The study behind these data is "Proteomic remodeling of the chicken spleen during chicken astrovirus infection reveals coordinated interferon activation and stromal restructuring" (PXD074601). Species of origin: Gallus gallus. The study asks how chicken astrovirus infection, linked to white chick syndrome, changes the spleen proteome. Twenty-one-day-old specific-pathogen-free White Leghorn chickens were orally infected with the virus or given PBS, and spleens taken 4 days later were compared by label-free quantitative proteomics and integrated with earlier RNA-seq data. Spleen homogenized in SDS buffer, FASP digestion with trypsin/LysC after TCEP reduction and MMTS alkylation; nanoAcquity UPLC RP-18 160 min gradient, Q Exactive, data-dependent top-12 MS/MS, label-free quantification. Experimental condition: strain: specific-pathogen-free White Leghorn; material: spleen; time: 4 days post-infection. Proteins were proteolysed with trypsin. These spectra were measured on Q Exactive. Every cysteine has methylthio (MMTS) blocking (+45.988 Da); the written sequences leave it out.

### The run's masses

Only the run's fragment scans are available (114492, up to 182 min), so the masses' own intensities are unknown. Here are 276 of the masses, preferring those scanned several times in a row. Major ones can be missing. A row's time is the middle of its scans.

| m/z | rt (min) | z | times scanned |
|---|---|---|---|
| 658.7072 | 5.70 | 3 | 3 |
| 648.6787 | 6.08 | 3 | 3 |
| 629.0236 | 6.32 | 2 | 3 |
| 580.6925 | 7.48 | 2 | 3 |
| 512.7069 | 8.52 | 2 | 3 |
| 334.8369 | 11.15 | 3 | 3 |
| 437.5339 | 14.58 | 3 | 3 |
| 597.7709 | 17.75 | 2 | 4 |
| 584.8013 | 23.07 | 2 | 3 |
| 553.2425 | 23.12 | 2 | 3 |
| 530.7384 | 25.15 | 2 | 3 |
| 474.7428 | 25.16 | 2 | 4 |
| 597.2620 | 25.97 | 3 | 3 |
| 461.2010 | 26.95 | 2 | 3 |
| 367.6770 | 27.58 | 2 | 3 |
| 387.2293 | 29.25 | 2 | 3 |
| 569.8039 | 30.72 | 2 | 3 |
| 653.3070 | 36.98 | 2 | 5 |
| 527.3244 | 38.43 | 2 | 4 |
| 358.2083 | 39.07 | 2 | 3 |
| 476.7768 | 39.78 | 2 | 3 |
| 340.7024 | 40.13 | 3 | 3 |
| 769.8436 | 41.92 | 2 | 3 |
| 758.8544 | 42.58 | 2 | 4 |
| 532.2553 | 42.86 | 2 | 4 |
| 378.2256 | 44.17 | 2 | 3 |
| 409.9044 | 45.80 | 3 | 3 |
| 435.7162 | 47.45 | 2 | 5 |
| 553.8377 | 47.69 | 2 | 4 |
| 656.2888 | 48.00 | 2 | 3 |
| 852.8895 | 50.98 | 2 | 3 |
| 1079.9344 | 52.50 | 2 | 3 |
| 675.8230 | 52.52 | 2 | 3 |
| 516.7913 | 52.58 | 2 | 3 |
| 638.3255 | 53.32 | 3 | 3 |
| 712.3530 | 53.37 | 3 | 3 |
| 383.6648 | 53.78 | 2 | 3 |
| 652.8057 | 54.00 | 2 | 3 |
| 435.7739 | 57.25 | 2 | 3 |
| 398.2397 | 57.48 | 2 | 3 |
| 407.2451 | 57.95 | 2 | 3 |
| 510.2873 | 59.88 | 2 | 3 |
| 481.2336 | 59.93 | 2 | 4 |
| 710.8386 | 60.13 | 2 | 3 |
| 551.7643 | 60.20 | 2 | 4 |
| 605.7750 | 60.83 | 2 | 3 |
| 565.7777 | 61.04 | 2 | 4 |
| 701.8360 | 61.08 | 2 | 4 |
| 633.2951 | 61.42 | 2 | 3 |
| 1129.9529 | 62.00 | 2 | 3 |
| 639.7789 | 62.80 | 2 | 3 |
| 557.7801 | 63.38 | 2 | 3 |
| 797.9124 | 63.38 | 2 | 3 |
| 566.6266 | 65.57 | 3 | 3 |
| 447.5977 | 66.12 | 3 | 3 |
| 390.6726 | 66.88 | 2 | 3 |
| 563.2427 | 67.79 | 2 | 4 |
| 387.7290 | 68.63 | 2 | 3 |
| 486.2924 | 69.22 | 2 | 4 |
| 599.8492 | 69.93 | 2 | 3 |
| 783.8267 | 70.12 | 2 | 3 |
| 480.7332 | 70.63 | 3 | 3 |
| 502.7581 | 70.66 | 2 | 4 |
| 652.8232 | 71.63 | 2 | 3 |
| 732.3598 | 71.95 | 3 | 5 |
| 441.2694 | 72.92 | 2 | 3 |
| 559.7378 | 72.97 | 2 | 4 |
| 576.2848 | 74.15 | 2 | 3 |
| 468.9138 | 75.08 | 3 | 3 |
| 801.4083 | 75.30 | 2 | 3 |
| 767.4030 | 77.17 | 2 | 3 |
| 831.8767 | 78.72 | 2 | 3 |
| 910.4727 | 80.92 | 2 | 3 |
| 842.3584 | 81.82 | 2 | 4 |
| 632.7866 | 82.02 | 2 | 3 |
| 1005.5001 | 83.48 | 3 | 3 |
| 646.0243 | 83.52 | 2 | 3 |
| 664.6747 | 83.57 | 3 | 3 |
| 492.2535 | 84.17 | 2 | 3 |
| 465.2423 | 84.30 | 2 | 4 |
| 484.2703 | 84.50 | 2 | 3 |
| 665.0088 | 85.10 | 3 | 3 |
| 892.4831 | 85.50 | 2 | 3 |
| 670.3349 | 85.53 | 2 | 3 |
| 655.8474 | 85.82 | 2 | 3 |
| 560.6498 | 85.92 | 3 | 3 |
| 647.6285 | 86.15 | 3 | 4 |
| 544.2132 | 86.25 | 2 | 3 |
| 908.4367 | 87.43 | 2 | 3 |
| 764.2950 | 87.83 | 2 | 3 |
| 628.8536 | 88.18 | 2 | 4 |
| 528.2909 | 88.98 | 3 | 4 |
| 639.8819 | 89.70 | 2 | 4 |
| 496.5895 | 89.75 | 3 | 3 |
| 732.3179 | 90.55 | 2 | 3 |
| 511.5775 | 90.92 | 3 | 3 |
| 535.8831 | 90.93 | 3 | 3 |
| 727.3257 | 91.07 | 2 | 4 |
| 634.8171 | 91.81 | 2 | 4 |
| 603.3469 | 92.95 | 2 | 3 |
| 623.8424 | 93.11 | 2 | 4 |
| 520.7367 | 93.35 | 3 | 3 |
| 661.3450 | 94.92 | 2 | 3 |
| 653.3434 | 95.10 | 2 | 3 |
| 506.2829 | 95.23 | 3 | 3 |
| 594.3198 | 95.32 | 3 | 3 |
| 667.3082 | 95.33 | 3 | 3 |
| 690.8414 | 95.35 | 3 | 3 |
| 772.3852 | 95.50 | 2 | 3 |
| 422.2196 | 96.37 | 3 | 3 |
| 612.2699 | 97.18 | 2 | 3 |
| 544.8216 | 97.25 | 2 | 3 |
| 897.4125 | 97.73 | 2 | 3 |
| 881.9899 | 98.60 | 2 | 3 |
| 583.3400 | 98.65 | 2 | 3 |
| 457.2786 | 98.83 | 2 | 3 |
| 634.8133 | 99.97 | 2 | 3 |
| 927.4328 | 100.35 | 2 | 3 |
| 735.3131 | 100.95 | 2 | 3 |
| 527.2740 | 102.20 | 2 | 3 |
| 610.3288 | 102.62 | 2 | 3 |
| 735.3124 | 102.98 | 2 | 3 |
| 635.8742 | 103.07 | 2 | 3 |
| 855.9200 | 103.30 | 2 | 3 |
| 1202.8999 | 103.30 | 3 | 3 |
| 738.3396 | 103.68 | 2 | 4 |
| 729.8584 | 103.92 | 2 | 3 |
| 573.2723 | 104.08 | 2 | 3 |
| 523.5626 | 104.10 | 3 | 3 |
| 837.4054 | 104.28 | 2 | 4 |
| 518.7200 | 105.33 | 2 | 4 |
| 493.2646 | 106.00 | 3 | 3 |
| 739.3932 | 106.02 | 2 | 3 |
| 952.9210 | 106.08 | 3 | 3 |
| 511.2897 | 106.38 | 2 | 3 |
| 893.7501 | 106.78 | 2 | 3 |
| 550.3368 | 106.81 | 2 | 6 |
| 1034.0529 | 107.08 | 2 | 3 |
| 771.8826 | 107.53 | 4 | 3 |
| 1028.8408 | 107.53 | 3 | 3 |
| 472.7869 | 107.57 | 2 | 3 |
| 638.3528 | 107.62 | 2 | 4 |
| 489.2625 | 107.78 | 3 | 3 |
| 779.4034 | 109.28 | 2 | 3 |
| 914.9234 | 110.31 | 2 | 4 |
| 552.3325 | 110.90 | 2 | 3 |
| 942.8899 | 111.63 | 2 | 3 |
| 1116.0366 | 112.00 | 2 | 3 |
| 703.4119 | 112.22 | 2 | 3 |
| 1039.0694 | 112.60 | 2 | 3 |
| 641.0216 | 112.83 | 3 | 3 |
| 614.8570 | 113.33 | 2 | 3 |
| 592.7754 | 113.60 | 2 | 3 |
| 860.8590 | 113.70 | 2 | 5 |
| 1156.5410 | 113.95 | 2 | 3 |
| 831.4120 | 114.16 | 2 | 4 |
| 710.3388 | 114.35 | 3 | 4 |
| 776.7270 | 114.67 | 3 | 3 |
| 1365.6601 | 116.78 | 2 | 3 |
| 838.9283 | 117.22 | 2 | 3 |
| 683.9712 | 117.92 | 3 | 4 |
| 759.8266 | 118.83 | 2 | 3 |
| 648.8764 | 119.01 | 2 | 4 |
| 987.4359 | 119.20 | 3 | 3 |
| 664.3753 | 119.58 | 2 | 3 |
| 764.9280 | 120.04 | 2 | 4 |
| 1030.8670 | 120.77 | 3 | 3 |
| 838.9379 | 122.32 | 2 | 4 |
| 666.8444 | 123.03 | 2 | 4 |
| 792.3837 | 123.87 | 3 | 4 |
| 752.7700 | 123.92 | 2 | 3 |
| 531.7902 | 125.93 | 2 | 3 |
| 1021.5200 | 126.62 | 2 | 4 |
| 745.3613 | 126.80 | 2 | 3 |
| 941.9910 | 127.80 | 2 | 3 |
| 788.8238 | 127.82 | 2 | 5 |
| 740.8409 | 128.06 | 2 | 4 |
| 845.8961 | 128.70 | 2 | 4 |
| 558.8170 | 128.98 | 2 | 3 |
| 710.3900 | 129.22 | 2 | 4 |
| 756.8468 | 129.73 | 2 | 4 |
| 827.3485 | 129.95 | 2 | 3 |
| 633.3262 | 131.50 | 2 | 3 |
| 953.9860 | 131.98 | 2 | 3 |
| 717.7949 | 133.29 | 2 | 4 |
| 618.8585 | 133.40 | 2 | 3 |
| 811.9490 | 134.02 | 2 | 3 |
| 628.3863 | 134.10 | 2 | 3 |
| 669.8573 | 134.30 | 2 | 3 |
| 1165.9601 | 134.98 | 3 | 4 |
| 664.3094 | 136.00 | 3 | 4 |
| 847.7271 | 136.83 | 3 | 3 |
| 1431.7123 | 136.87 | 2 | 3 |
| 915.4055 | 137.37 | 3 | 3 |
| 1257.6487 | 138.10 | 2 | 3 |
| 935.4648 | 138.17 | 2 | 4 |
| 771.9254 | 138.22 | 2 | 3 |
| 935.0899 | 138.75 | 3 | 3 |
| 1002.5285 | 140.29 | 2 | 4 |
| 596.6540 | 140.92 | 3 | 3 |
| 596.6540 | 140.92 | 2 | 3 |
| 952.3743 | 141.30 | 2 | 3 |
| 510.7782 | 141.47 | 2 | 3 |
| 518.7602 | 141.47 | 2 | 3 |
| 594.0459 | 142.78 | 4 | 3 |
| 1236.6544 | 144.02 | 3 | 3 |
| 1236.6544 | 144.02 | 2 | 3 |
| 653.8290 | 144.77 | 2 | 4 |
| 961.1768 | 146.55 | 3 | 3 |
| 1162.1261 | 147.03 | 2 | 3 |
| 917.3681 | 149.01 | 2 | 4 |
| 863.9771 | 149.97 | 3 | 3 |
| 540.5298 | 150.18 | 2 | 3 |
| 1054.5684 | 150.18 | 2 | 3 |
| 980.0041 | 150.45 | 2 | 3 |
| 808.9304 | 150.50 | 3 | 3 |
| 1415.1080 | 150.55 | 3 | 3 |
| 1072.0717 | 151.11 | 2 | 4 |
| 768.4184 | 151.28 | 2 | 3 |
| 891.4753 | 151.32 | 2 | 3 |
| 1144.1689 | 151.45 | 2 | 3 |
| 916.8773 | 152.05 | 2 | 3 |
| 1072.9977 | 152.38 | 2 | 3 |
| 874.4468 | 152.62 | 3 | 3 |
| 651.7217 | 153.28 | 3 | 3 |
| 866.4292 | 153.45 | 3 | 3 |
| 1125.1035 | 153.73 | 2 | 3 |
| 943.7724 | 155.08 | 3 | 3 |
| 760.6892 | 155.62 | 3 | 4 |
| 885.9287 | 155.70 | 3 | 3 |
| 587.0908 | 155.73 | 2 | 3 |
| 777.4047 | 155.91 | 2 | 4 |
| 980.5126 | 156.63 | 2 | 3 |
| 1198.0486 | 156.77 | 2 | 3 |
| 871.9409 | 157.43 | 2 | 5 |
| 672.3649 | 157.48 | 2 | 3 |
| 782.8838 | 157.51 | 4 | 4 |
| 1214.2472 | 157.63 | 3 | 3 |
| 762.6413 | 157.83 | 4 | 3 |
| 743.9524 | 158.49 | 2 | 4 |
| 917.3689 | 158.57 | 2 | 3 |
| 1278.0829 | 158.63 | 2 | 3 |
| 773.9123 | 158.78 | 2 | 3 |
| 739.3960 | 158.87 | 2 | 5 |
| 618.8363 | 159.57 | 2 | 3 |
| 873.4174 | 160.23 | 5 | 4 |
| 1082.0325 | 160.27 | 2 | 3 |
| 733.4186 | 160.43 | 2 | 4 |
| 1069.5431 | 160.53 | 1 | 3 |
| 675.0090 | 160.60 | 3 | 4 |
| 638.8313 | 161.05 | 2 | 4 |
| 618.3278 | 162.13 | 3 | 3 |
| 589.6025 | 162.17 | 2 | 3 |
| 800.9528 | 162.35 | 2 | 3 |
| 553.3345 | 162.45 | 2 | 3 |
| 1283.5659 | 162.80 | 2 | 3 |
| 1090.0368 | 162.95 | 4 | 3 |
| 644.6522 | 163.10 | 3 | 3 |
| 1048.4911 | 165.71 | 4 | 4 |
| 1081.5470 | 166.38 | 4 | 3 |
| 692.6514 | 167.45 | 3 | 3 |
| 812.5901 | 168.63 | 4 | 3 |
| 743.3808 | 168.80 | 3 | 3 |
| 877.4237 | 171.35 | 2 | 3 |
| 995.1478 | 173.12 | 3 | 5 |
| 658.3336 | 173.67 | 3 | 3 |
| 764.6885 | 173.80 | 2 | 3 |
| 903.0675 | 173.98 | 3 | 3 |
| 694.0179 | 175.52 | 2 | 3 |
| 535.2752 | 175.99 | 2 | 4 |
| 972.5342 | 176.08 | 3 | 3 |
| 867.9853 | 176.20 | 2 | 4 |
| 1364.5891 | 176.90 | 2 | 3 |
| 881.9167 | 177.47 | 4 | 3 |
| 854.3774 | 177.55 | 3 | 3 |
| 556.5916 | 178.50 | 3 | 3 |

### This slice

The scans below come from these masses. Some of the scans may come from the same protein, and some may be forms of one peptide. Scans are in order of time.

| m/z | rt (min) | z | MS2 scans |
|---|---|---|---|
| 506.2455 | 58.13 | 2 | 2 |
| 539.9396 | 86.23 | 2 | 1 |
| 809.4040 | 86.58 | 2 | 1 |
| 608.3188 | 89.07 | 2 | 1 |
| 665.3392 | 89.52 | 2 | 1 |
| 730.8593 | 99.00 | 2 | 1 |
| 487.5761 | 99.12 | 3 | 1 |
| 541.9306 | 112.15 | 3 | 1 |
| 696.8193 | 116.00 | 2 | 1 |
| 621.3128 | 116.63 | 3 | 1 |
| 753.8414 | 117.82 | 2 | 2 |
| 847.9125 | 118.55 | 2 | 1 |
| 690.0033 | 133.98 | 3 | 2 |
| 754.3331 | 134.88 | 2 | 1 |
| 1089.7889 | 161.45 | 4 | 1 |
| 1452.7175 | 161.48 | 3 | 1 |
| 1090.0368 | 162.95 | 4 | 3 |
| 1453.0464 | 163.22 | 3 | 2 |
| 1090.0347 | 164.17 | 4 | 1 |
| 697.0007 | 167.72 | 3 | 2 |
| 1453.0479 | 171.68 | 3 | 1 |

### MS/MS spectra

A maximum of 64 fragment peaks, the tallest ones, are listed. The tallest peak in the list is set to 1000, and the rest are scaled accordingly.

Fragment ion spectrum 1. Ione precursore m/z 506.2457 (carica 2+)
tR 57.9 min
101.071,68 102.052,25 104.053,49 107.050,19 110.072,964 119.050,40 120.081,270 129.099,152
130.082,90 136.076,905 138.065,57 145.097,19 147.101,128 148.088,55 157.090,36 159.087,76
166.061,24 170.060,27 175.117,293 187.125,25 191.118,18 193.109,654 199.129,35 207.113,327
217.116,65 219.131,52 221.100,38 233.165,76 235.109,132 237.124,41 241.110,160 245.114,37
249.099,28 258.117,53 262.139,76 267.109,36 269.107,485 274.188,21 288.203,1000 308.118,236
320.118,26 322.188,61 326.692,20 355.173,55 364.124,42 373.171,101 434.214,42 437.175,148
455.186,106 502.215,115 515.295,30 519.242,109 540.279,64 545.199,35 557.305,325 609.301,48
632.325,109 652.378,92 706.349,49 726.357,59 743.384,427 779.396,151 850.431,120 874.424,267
What each peak is:
mz,ion
175.12,y1
288.20,y2
557.31,y5
743.38,y6
874.42,y7
269.11,b2
455.19,b3
540.28,y5-NH3
726.36,y6-NH3
437.18,b3-H2O
241.11,a2
104.05,M immonium
110.07,H immonium
Proposed peptides: {"HMWPGDIR": "secure, 99%"}
Source protein: Alpha-amylase (amy, Q98942)

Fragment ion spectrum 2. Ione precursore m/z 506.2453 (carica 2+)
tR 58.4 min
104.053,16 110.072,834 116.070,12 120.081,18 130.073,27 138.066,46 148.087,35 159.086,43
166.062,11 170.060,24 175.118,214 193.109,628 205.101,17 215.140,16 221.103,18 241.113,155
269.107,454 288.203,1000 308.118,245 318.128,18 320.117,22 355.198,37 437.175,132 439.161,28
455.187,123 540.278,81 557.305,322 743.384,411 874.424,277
Same precursor as scan 1. The peaks in common include that scan's b2, b3, y1, y2, y5, y6 and y7.
What each peak is:
mz,ion
175.12,y1
288.20,y2
557.31,y5
743.38,y6
874.42,y7
269.11,b2
455.19,b3
540.28,y5-NH3
437.18,b3-H2O
241.11,a2
318.13,internal MW
104.05,M immonium
110.07,H immonium
Proposed peptides: {"HMWPGDIR": "secure, 99%"}
Source protein: Alpha-amylase (amy, Q98942)

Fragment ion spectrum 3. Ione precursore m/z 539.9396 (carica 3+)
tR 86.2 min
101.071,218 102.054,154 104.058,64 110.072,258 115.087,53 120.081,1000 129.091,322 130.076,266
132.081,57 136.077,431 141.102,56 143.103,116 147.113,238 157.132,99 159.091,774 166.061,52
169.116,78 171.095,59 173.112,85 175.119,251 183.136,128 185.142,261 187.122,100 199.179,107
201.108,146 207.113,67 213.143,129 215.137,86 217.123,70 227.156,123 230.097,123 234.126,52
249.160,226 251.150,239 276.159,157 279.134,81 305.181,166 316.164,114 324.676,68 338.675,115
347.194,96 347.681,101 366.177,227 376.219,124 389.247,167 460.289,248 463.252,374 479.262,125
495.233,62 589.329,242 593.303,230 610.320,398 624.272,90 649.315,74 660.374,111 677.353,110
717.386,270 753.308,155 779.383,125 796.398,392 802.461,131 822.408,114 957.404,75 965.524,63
What each peak is:
mz,ion
147.11,y1
305.18,y3
376.22,y4
463.25,y5
610.32,y6
796.40,y7
251.15,b2
366.18,b3
479.26,b4
593.30,b5
347.68,b6²⁺
822.41,b7
338.68,b6-H2O²⁺
101.07,Q immonium
110.07,H immonium
120.08,F immonium
159.09,W immonium
Proposed peptides: {"LHDLNTQWFSAGTK": "secure, 99%"}
Source protein: Alpha-amylase (amy, Q98942)

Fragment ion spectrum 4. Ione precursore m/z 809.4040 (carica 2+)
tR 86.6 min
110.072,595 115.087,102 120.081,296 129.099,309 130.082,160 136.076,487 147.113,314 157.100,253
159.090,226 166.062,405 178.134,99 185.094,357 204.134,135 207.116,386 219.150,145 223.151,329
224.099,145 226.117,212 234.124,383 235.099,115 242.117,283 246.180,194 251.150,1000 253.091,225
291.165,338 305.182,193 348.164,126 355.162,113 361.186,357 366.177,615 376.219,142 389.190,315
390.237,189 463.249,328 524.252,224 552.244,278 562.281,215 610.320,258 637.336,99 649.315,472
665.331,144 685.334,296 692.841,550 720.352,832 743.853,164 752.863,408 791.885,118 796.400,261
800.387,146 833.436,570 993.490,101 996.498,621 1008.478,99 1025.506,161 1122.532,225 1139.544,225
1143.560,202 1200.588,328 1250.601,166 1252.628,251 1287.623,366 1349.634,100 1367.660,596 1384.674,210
The same neutral mass as scan 3, in a different charge state and at about the same time. Recurring here: that scan's b2, b3, y1, y3, y4, y5, y6 and y7.
What each peak is:
mz,ion
147.11,y1
305.18,y3
376.22,y4
463.25,y5
610.32,y6
796.40,y7
1025.51,y9
1139.54,y10
1252.63,y11
1367.66,y12
752.86,y13²⁺
251.15,b2
366.18,b3
1122.53,y10-NH3
743.85,y13-H2O²⁺
348.16,b3-H2O
110.07,H immonium
120.08,F immonium
159.09,W immonium
Proposed peptides: {"LHDLNTQWFSAGTK": "secure, 99%"}
Source protein: Alpha-amylase (amy, Q98942)

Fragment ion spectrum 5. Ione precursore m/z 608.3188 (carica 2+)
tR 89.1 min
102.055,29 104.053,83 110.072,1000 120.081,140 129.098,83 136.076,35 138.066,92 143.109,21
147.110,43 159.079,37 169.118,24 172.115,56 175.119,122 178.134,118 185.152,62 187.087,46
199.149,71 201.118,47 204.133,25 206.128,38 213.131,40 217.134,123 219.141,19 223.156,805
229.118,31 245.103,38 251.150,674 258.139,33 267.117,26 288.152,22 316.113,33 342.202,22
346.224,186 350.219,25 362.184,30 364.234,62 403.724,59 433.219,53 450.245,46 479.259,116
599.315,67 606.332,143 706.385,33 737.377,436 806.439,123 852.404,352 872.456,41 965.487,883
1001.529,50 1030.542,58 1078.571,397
What each peak is:
mz,ion
175.12,y1
450.25,y4
606.33,y6
737.38,y7
852.40,y8
965.49,y9
1078.57,y10
251.15,b2
364.23,b3
479.26,b4
362.18,y3-NH3
433.22,y4-NH3
346.22,b3-H2O
223.16,a2
599.32,precursor-H2O²⁺
229.12,internal ID
342.20,internal LID
104.05,M immonium
110.07,H immonium
120.08,F immonium
Proposed peptides: {"HLIDMGVAGFR": "secure, 99%"}
Source protein: Alpha-amylase (amy, Q98942)

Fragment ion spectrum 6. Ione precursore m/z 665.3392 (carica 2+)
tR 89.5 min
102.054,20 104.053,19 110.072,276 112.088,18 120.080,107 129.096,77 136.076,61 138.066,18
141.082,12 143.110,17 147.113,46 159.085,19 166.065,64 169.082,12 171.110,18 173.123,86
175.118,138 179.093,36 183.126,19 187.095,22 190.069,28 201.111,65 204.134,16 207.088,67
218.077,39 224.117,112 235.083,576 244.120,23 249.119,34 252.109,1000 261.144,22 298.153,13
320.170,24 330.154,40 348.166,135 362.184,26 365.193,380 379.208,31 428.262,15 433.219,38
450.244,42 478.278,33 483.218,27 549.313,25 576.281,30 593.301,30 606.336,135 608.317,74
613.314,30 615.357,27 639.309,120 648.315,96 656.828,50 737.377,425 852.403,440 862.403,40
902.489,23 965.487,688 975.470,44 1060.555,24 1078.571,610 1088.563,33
Against scan 5, the neutral mass is about 114.04 Da heavier. Shared peaks include scan 5's y1, y4, y6, y7, y8, y9 and y10. Shifted by that mass: scan 5's b2 to 365.19 (b3 here), b3 to 478.28 (b4 here), b4 to 593.30 (b5 here).
What each peak is:
mz,ion
175.12,y1
379.21,y3
450.24,y4
549.31,y5
606.34,y6
737.38,y7
852.40,y8
965.49,y9
1078.57,y10
608.32,y11²⁺
252.11,b2
365.19,b3
478.28,b4
593.30,b5
362.18,y3-NH3
433.22,y4-NH3
1060.56,y10-H2O
235.08,b2-NH3
348.17,b3-NH3
576.28,b5-NH3
224.12,a2
656.83,precursor-NH3²⁺
104.05,M immonium
110.07,H immonium
112.09,R-NH3 immonium
120.08,F immonium
Proposed peptides: {"NHLIDMGVAGFR": "secure, 99%"}
Source protein: Alpha-amylase (amy, Q98942)

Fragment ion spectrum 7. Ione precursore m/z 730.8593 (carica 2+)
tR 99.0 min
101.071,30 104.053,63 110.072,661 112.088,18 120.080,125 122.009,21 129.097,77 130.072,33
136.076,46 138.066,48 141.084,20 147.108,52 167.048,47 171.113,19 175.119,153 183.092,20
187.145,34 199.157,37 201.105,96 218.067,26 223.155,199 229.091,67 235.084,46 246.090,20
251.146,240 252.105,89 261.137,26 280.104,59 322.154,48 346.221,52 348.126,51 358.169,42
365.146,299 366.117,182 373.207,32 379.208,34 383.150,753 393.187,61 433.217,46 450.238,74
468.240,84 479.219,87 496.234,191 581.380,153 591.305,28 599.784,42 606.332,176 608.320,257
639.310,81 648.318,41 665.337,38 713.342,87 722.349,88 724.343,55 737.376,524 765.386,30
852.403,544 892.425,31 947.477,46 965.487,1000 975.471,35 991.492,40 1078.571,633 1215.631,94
Compared with scan 6, this peptide measures about 131.04 Da heavier. Shared peaks include scan 6's y1, y3, y6, y7, y8, y9, y10 and y11²⁺. Moved by the same mass: that scan's b2 to 383.15 (b3 here), b3 to 496.23 (b4 here), b5 to 724.34 (b6 here).
What each peak is:
mz,ion
175.12,y1
379.21,y3
606.33,y6
737.38,y7
852.40,y8
965.49,y9
1078.57,y10
1215.63,y11
608.32,y11²⁺
665.34,y12²⁺
246.09,b2
383.15,b3
496.23,b4
724.34,b6
433.22,y4-NH3
947.48,y9-H2O
591.31,b5-H2O
468.24,a4
722.35,precursor-NH3²⁺
171.11,internal VA
104.05,M immonium
110.07,H immonium
112.09,R-NH3 immonium
120.08,F immonium
Proposed peptides: {"MNHLIDMGVAGFR": "secure, 99%"}
Source protein: Alpha-amylase (amy, Q98942)

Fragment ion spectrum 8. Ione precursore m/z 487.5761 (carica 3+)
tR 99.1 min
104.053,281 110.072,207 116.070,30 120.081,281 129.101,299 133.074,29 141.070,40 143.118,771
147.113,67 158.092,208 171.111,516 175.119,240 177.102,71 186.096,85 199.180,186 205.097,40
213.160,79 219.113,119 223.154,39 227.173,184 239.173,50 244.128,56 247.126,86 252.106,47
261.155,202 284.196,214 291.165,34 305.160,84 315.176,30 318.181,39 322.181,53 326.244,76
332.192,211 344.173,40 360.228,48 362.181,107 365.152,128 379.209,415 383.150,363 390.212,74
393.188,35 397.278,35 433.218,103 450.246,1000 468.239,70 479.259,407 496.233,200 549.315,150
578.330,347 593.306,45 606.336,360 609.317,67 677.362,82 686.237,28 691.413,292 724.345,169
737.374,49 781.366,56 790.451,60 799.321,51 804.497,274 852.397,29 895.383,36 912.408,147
Same neutral mass as scan 7, in a different charge state and at about the same time. The peaks in common include that scan's b3, b4, b6, y1, y3, y6, y7 and y8.
What each peak is:
mz,ion
175.12,y1
379.21,y3
450.25,y4
549.32,y5
606.34,y6
737.37,y7
852.40,y8
383.15,b3
496.23,b4
609.32,b5
305.16,b5²⁺
724.35,b6
912.41,b8
158.09,y1-NH3
362.18,y3-NH3
433.22,y4-NH3
895.38,b8-NH3
468.24,a4
177.10,internal GF-CO
199.18,internal LI-CO
205.10,internal GF
227.17,internal LI
479.26,internal HLID
104.05,M immonium
110.07,H immonium
120.08,F immonium
Proposed peptides: {"MNHLIDMGVAGFR": "secure, 99%"}
Source protein: Alpha-amylase (amy, Q98942)

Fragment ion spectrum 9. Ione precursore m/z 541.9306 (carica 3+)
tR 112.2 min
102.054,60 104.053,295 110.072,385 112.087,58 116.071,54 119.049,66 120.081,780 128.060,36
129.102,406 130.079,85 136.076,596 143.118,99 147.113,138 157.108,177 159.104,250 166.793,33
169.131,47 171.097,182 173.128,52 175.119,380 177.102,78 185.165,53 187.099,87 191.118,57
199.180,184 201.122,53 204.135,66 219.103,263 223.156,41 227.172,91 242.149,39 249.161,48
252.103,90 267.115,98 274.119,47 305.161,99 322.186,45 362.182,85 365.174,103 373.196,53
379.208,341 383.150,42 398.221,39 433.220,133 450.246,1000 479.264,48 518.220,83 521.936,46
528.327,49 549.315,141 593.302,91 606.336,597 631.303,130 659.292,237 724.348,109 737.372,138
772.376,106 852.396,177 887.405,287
Compared with scan 8, this peptide measures about 163.06 Da heavier. Recurring here: scan 8's y1, y3, y4, y5, y6, y7 and y8. Moved by the same mass: that scan's b4 to 659.29 (b5 here), b5 to 772.38 (b6 here), b6 to 887.41 (b7 here).
What each peak is:
mz,ion
175.12,y1
322.19,y2
379.21,y3
450.25,y4
549.32,y5
606.34,y6
737.37,y7
852.40,y8
659.29,b5
772.38,b6
887.41,b7
157.11,y1-H2O
305.16,y2-NH3
362.18,y3-NH3
433.22,y4-NH3
267.12,a2
631.30,a5
199.18,internal LI-CO
227.17,internal LI
383.15,internal MNH
104.05,M immonium
110.07,H immonium
112.09,R-NH3 immonium
120.08,F immonium
136.08,Y immonium
Proposed peptides: {"YMNHLIDMGVAGFR": "secure, 99%"}
Source protein: Alpha-amylase (amy, Q98942)

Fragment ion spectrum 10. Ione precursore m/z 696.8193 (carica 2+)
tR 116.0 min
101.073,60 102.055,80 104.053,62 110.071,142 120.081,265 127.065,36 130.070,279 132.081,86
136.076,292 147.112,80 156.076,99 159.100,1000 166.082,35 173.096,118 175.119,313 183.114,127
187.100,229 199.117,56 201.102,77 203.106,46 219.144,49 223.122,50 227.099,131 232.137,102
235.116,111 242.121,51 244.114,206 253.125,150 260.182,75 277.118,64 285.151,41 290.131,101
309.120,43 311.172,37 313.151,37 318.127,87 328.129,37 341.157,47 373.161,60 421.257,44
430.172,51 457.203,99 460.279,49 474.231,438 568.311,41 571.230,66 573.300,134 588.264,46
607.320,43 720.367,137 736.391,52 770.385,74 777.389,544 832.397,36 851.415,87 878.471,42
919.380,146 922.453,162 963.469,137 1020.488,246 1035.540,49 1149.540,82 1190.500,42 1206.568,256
What each peak is:
mz,ion
175.12,y1
474.23,y4
573.30,y5
720.37,y6
777.39,y7
963.47,y8
1020.49,y9
1149.54,y10
430.17,b4
457.20,y4-NH3
102.06,E immonium
120.08,F immonium
Proposed peptides: {"WGEGWGFVPSDR": "secure, 99%"}
Source protein: Alpha-amylase (amy, Q98942)

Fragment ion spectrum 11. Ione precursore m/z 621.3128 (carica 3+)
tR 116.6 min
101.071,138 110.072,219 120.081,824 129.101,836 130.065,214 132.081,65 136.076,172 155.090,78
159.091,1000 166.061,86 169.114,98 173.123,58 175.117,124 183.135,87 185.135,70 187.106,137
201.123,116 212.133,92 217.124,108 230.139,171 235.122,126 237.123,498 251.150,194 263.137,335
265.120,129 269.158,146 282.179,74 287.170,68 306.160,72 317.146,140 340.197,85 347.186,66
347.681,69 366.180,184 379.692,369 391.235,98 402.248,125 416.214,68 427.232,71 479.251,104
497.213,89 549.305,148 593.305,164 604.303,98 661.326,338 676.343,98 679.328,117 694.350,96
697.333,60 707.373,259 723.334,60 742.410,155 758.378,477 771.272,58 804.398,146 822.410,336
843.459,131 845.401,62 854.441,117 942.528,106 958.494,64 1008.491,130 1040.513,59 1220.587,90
Against scan 3, the neutral mass is about 244.12 Da heavier. Shared peaks include scan 3's b2, b3, b5, b6²⁺ and b7. Shifted by that mass: scan 3's y1 to 391.24 (y3 here), y3 to 549.31 (y5 here), y5 to 707.37 (y7 here), y6 to 854.44 (y8 here), y7 to 1040.51 (y9 here).
What each peak is:
mz,ion
263.14,y2
391.24,y3
549.31,y5
707.37,y7
854.44,y8
1040.51,y9
251.15,b2
366.18,b3
593.31,b5
694.35,b6
347.68,b6²⁺
822.41,b7
1008.49,b8
676.34,b6-H2O
804.40,b7-H2O
287.17,internal GTK
317.15,internal SAGT
101.07,Q immonium
110.07,H immonium
120.08,F immonium
159.09,W immonium
Proposed peptides: {"LHDLNTQWFSAGTKPF": "secure, 99%"}
Source protein: Alpha-amylase (amy, Q98942)

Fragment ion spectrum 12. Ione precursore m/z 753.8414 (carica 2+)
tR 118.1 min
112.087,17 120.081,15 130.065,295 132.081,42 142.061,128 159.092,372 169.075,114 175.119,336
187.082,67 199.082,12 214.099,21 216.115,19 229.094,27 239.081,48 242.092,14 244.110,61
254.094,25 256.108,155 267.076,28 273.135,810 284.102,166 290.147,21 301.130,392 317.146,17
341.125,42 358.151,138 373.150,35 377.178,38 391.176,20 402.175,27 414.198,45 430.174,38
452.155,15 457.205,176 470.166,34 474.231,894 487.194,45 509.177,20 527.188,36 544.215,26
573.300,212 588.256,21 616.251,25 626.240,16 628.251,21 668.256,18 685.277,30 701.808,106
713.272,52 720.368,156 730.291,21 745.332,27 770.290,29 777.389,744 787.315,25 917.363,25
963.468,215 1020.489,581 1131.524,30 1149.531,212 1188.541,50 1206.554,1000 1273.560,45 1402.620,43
Relative to scan 10, the neutral mass is about 114.04 Da heavier. Shared peaks include that scan's y1, y4, y5, y6, y7, y8, y9 and y10. Moved by the same mass: scan 10's b4 to 544.22 (b5 here).
What each peak is:
mz,ion
175.12,y1
290.15,y2
377.18,y3
474.23,y4
573.30,y5
720.37,y6
777.39,y7
963.47,y8
1020.49,y9
1149.53,y10
1206.55,y11
301.13,b2
358.15,b3
487.19,b4
544.22,b5
730.29,b6
787.32,b7
457.21,y4-NH3
1131.52,y10-H2O
1188.54,y11-H2O
284.10,b2-NH3
341.13,b3-NH3
470.17,b4-NH3
527.19,b5-NH3
713.27,b6-NH3
770.29,b7-NH3
917.36,b8-NH3
273.14,a2
745.33,precursor-NH3²⁺
216.12,internal WG-CO
244.11,internal WG
373.15,internal WGE
391.18,internal WGF
430.17,internal WGEG
112.09,R-NH3 immonium
120.08,F immonium
159.09,W immonium
Proposed peptides: {"NWGEGWGFVPSDR": "secure, 99%"}
Source protein: Alpha-amylase (amy, Q98942)

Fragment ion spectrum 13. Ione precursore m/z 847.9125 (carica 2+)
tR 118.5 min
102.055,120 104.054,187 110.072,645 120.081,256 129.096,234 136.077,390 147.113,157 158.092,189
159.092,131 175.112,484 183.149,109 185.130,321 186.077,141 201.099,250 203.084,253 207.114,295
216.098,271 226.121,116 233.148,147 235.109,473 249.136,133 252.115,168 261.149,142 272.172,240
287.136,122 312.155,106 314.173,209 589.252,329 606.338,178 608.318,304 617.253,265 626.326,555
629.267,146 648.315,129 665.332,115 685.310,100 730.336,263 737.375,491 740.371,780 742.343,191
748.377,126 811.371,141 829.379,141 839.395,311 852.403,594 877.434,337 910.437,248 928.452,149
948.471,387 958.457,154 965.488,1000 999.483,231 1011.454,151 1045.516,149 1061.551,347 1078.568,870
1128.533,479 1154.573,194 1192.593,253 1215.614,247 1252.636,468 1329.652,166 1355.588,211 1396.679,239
Compared with scan 9, this peptide measures about 71.04 Da heavier. Recurring here: that scan's y6, y7 and y8. Moved by the same mass: that scan's b5 to 730.34 (b6 here), b7 to 958.46 (b8 here).
What each peak is:
mz,ion
606.34,y6
737.38,y7
852.40,y8
965.49,y9
1078.57,y10
1215.61,y11
608.32,y11²⁺
1329.65,y12
665.33,y12²⁺
235.11,b2
617.25,b5
730.34,b6
958.46,b8
158.09,y1-NH3
948.47,y9-NH3
1061.55,y10-NH3
207.11,a2
589.25,a5
839.40,precursor-NH3²⁺
104.05,M immonium
110.07,H immonium
120.08,F immonium
136.08,Y immonium
Proposed peptides: {"AYMNHLIDMGVAGFR": "secure, 99%"}
Source protein: Alpha-amylase (amy, Q98942)

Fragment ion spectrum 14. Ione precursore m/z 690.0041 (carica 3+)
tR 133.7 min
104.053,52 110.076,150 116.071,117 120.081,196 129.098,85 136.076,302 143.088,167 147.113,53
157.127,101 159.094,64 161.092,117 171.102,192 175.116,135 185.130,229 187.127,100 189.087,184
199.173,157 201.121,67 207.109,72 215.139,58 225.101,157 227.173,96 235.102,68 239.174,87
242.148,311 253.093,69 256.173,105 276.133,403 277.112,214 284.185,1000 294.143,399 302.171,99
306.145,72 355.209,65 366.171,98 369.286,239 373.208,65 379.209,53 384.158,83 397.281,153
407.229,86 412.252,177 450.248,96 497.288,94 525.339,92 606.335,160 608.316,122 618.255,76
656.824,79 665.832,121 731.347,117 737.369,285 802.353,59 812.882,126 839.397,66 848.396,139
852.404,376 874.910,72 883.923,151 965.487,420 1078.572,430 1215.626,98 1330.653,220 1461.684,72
Compared with scan 13, this peptide measures about 373.18 Da heavier. Shared peaks include scan 13's y6, y7, y8, y9, y10, y11 and y11²⁺.
What each peak is:
mz,ion
175.12,y1
379.21,y3
450.25,y4
606.34,y6
737.37,y7
852.40,y8
965.49,y9
1078.57,y10
1215.63,y11
608.32,y11²⁺
1330.65,y12
665.83,y12²⁺
1461.68,y13
731.35,y13²⁺
812.88,y14²⁺
848.40,y15²⁺
883.92,y16²⁺
189.09,b2
302.17,b3
373.21,b4
656.82,y12-H2O²⁺
839.40,y15-H2O²⁺
874.91,y16-H2O²⁺
161.09,a2
215.14,internal TI
227.17,internal LI
253.09,internal N[+0.9840]H
276.13,internal AGF
306.15,internal AAY
104.05,M immonium
120.08,F immonium
136.08,Y immonium
Proposed peptides: {"STIAAYMN[+0.9840]HLIDMGVAGFR": "secure, 99%"}
Source protein: Alpha-amylase (amy, Q98942)

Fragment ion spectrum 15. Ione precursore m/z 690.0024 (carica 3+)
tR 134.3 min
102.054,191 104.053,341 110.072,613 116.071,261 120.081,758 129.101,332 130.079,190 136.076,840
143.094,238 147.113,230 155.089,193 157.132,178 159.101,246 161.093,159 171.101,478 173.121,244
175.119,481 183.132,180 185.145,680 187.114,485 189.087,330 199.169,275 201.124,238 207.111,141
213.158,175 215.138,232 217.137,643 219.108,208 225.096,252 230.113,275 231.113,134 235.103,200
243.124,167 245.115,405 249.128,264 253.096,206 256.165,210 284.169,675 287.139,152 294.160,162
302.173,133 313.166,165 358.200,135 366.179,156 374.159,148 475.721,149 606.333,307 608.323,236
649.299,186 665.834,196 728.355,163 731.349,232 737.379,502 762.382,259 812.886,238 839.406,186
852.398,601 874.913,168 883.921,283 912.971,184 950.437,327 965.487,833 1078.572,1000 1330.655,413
The same precursor as scan 14. Shared peaks include that scan's y9, y10, y11²⁺, y12, y12²⁺, y13²⁺, y14²⁺ and y16²⁺.
What each peak is:
mz,ion
175.12,y1
606.33,y6
737.38,y7
852.40,y8
965.49,y9
1078.57,y10
608.32,y11²⁺
1330.66,y12
665.83,y12²⁺
731.35,y13²⁺
812.89,y14²⁺
883.92,y16²⁺
189.09,b2
302.17,b3
839.41,y15-H2O²⁺
874.91,y16-H2O²⁺
161.09,a2
215.14,internal TI
256.17,internal IAA
366.18,internal N[+0.9840]HL
104.05,M immonium
110.07,H immonium
120.08,F immonium
136.08,Y immonium
Proposed peptides: {"STIAAYMN[+0.9840]HLIDMGVAGFR": "secure, 98%"}
Source protein: Alpha-amylase (amy, Q98942)

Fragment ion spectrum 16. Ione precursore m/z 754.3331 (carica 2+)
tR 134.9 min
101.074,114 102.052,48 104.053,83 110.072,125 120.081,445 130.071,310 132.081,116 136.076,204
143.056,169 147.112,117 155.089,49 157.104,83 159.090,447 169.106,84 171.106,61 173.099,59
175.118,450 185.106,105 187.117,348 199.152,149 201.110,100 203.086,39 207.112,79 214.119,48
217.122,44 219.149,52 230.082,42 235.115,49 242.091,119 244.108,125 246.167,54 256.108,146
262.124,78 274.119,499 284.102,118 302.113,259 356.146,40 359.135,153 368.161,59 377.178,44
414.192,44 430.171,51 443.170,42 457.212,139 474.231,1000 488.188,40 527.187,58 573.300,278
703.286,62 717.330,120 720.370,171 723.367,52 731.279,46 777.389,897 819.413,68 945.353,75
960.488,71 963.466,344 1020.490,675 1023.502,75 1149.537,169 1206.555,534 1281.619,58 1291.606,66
Against scan 12, this peptide measures about 0.98 Da heavier. Recurring here: that scan's y4, y5, y6, y7, y8, y9, y10 and y11. Moved by the same mass: that scan's b2 to 302.11, b3 to 359.14, b6 to 731.28.
What each peak is:
mz,ion
175.12,y1
377.18,y3
474.23,y4
573.30,y5
720.37,y6
777.39,y7
963.47,y8
1020.49,y9
1149.54,y10
1206.56,y11
302.11,b2
359.14,b3
731.28,b6
284.10,b2-H2O
527.19,b5-H2O
274.12,a2
703.29,a6
244.11,internal WG
430.17,internal WGEG
120.08,F immonium
159.09,W immonium
Proposed peptides: {"N[+0.9840]WGEGWGFVPSDR": "secure, 99%"}
Source protein: Alpha-amylase (amy, Q98942)

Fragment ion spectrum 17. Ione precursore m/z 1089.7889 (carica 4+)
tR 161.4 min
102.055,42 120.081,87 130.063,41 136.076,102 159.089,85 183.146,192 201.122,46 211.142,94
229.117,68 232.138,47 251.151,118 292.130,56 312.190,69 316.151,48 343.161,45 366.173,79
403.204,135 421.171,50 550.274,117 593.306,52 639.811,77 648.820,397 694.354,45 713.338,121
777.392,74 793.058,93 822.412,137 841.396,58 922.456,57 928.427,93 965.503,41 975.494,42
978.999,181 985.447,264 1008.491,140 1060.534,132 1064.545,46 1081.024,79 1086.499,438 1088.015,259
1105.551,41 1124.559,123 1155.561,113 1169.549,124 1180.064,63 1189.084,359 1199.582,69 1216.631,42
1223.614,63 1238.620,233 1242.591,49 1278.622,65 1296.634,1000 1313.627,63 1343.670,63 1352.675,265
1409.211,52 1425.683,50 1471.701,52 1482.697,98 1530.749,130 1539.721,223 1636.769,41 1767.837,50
Compared with scan 11, the neutral mass is about 2494.21 Da heavier. The peaks in common include that scan's b2, b3, b5, b6, b7 and b8.
What each peak is:
mz,ion
232.14,y2
403.20,y4
550.27,y5
713.34,y6
841.40,y7
928.43,y8
985.45,y9
1086.50,y10
1199.58,y11
1296.63,y12
648.82,y12²⁺
1425.68,y13
1482.70,y14
1539.72,y15
1767.84,y17
251.15,b2
366.17,b3
593.31,b5
694.35,b6
822.41,b7
1008.49,b8
1155.56,b9
1242.59,b10
1313.63,b11
1471.70,b13
922.46,b16²⁺
979.00,b17²⁺
1060.53,b18²⁺
1124.56,b19²⁺
1189.08,b20²⁺
793.06,b20³⁺
1238.62,b21²⁺
1352.68,b23²⁺
1409.21,b24²⁺
1530.75,b27²⁺
1278.62,y12-H2O
639.81,y12-H2O²⁺
1343.67,b23-H2O²⁺
201.12,internal DL-CO
211.14,internal PI
229.12,internal DL
292.13,internal YQ
312.19,internal PIT
343.16,internal DLN
421.17,internal YQE
102.06,E immonium
120.08,F immonium
136.08,Y immonium
159.09,W immonium
Proposed peptides: {"LHDLNTQWFSAGTKPFIYQEVIDLGGEPITGSQYFGNGR": "secure, 99%"}
Source protein: Alpha-amylase (amy, Q98942)

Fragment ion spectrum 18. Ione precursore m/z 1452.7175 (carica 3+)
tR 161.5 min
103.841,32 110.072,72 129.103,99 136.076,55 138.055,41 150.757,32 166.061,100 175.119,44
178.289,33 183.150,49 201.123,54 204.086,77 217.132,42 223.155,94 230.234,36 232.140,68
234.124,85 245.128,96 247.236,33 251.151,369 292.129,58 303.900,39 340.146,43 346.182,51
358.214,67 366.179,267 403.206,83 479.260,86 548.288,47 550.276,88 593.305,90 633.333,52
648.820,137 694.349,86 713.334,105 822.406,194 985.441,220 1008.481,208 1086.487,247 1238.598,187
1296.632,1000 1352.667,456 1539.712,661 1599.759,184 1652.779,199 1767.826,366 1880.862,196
The same neutral mass as scan 17, in a different charge state and at about the same time. Recurring here: that scan's y5, y6, y9, y10, y12, y12²⁺, y15 and y17.
What each peak is:
mz,ion
175.12,y1
232.14,y2
346.18,y3
403.21,y4
550.28,y5
713.33,y6
985.44,y9
1086.49,y10
1296.63,y12
648.82,y12²⁺
1539.71,y15
1652.78,y16
1767.83,y17
251.15,b2
366.18,b3
479.26,b4
593.31,b5
694.35,b6
822.41,b7
1008.48,b8
1238.60,b21²⁺
1352.67,b23²⁺
223.16,a2
217.13,internal PF-CO
245.13,internal PF
292.13,internal YQ
358.21,internal PFI
110.07,H immonium
136.08,Y immonium
Proposed peptides: {"LHDLNTQWFSAGTKPFIYQEVIDLGGEPITGSQYFGNGR": "secure, 99%"}
Source protein: Alpha-amylase (amy, Q98942)

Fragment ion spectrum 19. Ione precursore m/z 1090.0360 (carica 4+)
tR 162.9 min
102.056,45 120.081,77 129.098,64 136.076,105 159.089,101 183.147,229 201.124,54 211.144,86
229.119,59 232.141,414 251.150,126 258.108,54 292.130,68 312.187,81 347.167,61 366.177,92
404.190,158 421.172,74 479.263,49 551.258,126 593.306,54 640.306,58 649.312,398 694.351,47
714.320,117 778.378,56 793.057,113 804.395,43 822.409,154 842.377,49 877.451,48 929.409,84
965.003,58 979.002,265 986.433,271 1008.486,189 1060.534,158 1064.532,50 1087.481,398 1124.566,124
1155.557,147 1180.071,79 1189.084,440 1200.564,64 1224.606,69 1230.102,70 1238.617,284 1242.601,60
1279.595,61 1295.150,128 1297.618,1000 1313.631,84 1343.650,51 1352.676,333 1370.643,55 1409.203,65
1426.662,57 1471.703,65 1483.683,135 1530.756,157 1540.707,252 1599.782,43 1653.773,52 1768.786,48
Against scan 18, this peptide measures about 0.98 Da heavier. The peaks in common include scan 18's b4, b5, b6, b7, b8, b21²⁺, b23²⁺ and y2. Shifted by that mass: scan 18's y3 to 347.17, y4 to 404.19, y5 to 551.26, y6 to 714.32, y9 to 986.43.
What each peak is:
mz,ion
232.14,y2
347.17,y3
404.19,y4
551.26,y5
714.32,y6
842.38,y7
929.41,y8
986.43,y9
1087.48,y10
1200.56,y11
1297.62,y12
649.31,y12²⁺
1426.66,y13
1483.68,y14
1540.71,y15
1653.77,y16
251.15,b2
366.18,b3
479.26,b4
593.31,b5
694.35,b6
822.41,b7
1008.49,b8
1155.56,b9
1242.60,b10
1313.63,b11
1370.64,b12
1471.70,b13
1599.78,b14
979.00,b17²⁺
1060.53,b18²⁺
1124.57,b19²⁺
1189.08,b20²⁺
793.06,b20³⁺
1238.62,b21²⁺
1295.15,b22²⁺
1352.68,b23²⁺
1409.20,b24²⁺
1530.76,b27²⁺
1279.60,y12-H2O
640.31,y12-H2O²⁺
804.40,b7-H2O
1180.07,b20-H2O²⁺
1230.10,b21-NH3²⁺
183.15,internal PI-CO
201.12,internal DL-CO
211.14,internal PI
229.12,internal DL
258.11,internal QE
292.13,internal YQ
421.17,internal YQE
778.38,internal PFIYQE
102.06,E immonium
120.08,F immonium
136.08,Y immonium
159.09,W immonium
Proposed peptides: {"LHDLNTQWFSAGTKPFIYQEVIDLGGEPITGSQYFGN[+0.9840]GR": "secure, 99%"}
Source protein: Alpha-amylase (amy, Q98942)

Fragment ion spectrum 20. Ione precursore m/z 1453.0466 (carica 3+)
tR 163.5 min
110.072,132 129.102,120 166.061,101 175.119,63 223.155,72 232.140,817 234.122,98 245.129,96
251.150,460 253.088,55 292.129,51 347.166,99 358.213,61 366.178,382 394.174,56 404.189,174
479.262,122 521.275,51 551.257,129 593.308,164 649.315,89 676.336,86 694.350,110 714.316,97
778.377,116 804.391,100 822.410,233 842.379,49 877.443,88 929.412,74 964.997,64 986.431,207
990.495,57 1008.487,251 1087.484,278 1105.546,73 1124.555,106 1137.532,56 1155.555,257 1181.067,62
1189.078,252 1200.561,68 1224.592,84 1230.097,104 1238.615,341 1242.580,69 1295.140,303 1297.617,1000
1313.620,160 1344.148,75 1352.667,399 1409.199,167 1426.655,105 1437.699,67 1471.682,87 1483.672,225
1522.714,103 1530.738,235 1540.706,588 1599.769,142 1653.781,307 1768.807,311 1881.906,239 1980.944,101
The same neutral mass as scan 19, in a different charge state. Recurring here: that scan's y10, y11, y12, y12²⁺, y13, y14, y15 and y16.
What each peak is:
mz,ion
175.12,y1
232.14,y2
347.17,y3
404.19,y4
551.26,y5
714.32,y6
842.38,y7
929.41,y8
986.43,y9
1087.48,y10
1200.56,y11
1297.62,y12
649.32,y12²⁺
1426.66,y13
1483.67,y14
1540.71,y15
1653.78,y16
1768.81,y17
1881.91,y18
1980.94,y19
251.15,b2
366.18,b3
479.26,b4
593.31,b5
694.35,b6
822.41,b7
1008.49,b8
1155.56,b9
1242.58,b10
1313.62,b11
1471.68,b13
1599.77,b14
1124.56,b19²⁺
1189.08,b20²⁺
1238.62,b21²⁺
1295.14,b22²⁺
1352.67,b23²⁺
1409.20,b24²⁺
1437.70,b25²⁺
1530.74,b27²⁺
1522.71,y15-H2O
676.34,b6-H2O
804.39,b7-H2O
990.50,b8-H2O
1137.53,b9-H2O
1224.59,b10-H2O
1230.10,b21-NH3²⁺
1344.15,b23-NH3²⁺
223.16,a2
245.13,internal PF
292.13,internal YQ
358.21,internal PFI
521.28,internal PFIY
778.38,internal PFIYQE
110.07,H immonium
Proposed peptides: {"LHDLNTQWFSAGTKPFIYQEVIDLGGEPITGSQYFGN[+0.9840]GR": "secure, 99%"}
Source protein: Alpha-amylase (amy, Q98942)

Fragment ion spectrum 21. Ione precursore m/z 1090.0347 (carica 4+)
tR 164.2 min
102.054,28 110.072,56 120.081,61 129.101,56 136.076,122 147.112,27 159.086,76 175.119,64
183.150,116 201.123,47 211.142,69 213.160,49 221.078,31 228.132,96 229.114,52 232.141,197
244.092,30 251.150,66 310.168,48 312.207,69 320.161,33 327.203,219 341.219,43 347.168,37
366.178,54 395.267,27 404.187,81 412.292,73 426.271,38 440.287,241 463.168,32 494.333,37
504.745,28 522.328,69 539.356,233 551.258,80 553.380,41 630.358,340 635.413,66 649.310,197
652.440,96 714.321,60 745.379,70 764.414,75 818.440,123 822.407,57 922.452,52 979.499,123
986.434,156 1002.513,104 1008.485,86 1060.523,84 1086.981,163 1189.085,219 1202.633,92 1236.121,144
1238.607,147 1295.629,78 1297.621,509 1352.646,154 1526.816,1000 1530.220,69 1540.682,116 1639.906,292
Same precursor as scan 19. The peaks in common include scan 19's y3, y4, y5, y6, y9, y12, y12²⁺ and y15.
What each peak is:
mz,ion
175.12,y1
232.14,y2
347.17,y3
404.19,y4
551.26,y5
714.32,y6
986.43,y9
1297.62,y12
649.31,y12²⁺
1540.68,y15
251.15,b2
366.18,b3
822.41,b7
1008.49,b8
504.75,b8²⁺
922.45,b16²⁺
1060.52,b18²⁺
1189.09,b20²⁺
1238.61,b21²⁺
1295.63,b11-H2O
1352.65,b12-H2O
228.13,internal LGG
244.09,internal GGE
327.20,internal TKP
102.05,E immonium
110.07,H immonium
120.08,F immonium
136.08,Y immonium
Proposed peptides: {"LHDLNTQWFSAGTKPFIYQEVIDLGGEPITGSQYFGN[+0.9840]GR": "probable, 90%"}
Source protein: Alpha-amylase (amy, Q98942)

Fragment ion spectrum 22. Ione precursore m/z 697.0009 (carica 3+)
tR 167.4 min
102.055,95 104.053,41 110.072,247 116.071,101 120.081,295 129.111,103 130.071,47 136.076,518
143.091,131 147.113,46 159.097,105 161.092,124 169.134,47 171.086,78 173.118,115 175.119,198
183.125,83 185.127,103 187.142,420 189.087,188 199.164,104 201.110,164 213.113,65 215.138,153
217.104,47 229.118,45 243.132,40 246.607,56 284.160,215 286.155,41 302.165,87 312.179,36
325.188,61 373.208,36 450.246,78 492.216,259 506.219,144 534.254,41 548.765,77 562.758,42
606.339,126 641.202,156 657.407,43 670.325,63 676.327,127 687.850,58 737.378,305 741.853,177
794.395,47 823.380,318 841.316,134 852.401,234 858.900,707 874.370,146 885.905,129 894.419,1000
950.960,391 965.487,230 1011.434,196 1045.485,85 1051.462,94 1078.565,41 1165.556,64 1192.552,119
What each peak is: none made
Proposed peptides: no reliable match

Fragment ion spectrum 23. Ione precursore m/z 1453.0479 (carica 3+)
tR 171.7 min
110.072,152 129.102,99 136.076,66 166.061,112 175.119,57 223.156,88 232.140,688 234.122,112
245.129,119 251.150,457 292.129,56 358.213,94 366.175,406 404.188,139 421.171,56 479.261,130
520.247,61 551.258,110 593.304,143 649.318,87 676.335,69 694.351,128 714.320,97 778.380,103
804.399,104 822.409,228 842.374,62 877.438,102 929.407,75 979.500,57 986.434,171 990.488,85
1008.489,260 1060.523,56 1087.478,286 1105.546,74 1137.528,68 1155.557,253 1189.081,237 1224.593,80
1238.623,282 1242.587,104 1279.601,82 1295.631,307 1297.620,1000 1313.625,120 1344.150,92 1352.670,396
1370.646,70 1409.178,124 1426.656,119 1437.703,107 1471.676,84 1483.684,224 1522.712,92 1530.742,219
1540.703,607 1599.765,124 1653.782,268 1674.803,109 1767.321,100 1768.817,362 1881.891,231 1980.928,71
Same precursor as scan 20, but 8 min later. Recurring here: scan 20's y12, y12²⁺, y13, y14, y15, y16, y17 and y18.
What each peak is:
mz,ion
175.12,y1
232.14,y2
404.19,y4
551.26,y5
714.32,y6
842.37,y7
929.41,y8
986.43,y9
1087.48,y10
1297.62,y12
649.32,y12²⁺
1426.66,y13
1483.68,y14
1540.70,y15
1653.78,y16
1768.82,y17
1881.89,y18
251.15,b2
366.18,b3
479.26,b4
593.30,b5
694.35,b6
822.41,b7
1008.49,b8
1155.56,b9
1242.59,b10
1313.63,b11
1370.65,b12
1060.52,b18²⁺
1189.08,b20²⁺
1238.62,b21²⁺
1352.67,b23²⁺
1530.74,b27²⁺
1279.60,y12-H2O
676.34,b6-H2O
804.40,b7-H2O
1344.15,b23-NH3²⁺
223.16,a2
245.13,internal PF
292.13,internal YQ
358.21,internal PFI
421.17,internal YQE
778.38,internal PFIYQE
110.07,H immonium
136.08,Y immonium
Proposed peptides: {"LHDLNTQWFSAGTKPFIYQEVIDLGGEPITGSQYFGN[+0.9840]GR": "secure, 99%"}
Source protein: Alpha-amylase (amy, Q98942)

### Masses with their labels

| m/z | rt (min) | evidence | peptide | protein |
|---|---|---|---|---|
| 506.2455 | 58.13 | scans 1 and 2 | HMWPGDIR | amy |
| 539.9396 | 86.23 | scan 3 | LHDLNTQWFSAGTK | amy |
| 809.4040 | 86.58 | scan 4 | LHDLNTQWFSAGTK | amy |
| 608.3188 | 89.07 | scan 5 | HLIDMGVAGFR | amy |
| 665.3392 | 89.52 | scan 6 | NHLIDMGVAGFR | amy |
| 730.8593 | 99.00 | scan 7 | MNHLIDMGVAGFR | amy |
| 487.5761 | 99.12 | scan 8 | MNHLIDMGVAGFR | amy |
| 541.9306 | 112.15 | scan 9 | YMNHLIDMGVAGFR | amy |
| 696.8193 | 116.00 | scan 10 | WGEGWGFVPSDR | amy |
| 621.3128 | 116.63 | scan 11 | LHDLNTQWFSAGTKPF | amy |
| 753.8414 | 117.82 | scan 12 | NWGEGWGFVPSDR | amy |
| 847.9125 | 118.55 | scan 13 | AYMNHLIDMGVAGFR | amy |
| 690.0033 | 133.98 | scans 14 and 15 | STIAAYMN[+0.9840]HLIDMGVAGFR | amy |
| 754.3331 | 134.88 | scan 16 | N[+0.9840]WGEGWGFVPSDR | amy |
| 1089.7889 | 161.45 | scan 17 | LHDLNTQWFSAGTKPFIYQEVIDLGGEPITGSQYFGNGR | amy |
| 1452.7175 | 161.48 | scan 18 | LHDLNTQWFSAGTKPFIYQEVIDLGGEPITGSQYFGNGR | amy |
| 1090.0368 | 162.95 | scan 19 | LHDLNTQWFSAGTKPFIYQEVIDLGGEPITGSQYFGN[+0.9840]GR | amy |
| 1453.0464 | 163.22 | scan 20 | LHDLNTQWFSAGTKPFIYQEVIDLGGEPITGSQYFGN[+0.9840]GR | amy |
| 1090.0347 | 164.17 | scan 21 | LHDLNTQWFSAGTKPFIYQEVIDLGGEPITGSQYFGN[+0.9840]GR | amy |
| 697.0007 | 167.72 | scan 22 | unassigned | - |
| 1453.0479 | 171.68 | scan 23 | LHDLNTQWFSAGTKPFIYQEVIDLGGEPITGSQYFGN[+0.9840]GR | amy |

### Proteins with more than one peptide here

- Scans 1, 2, 3, 4, 5, 6, 7, 8, 9, 10, 11, 12, 13, 14, 15, 16, 17, 18, 19, 20, 21 and 23: 12 peptides of Alpha-amylase (amy, Q98942). These scans cover residues 192-210, 216-223, 229-267 and 294-306 of its 512 residues.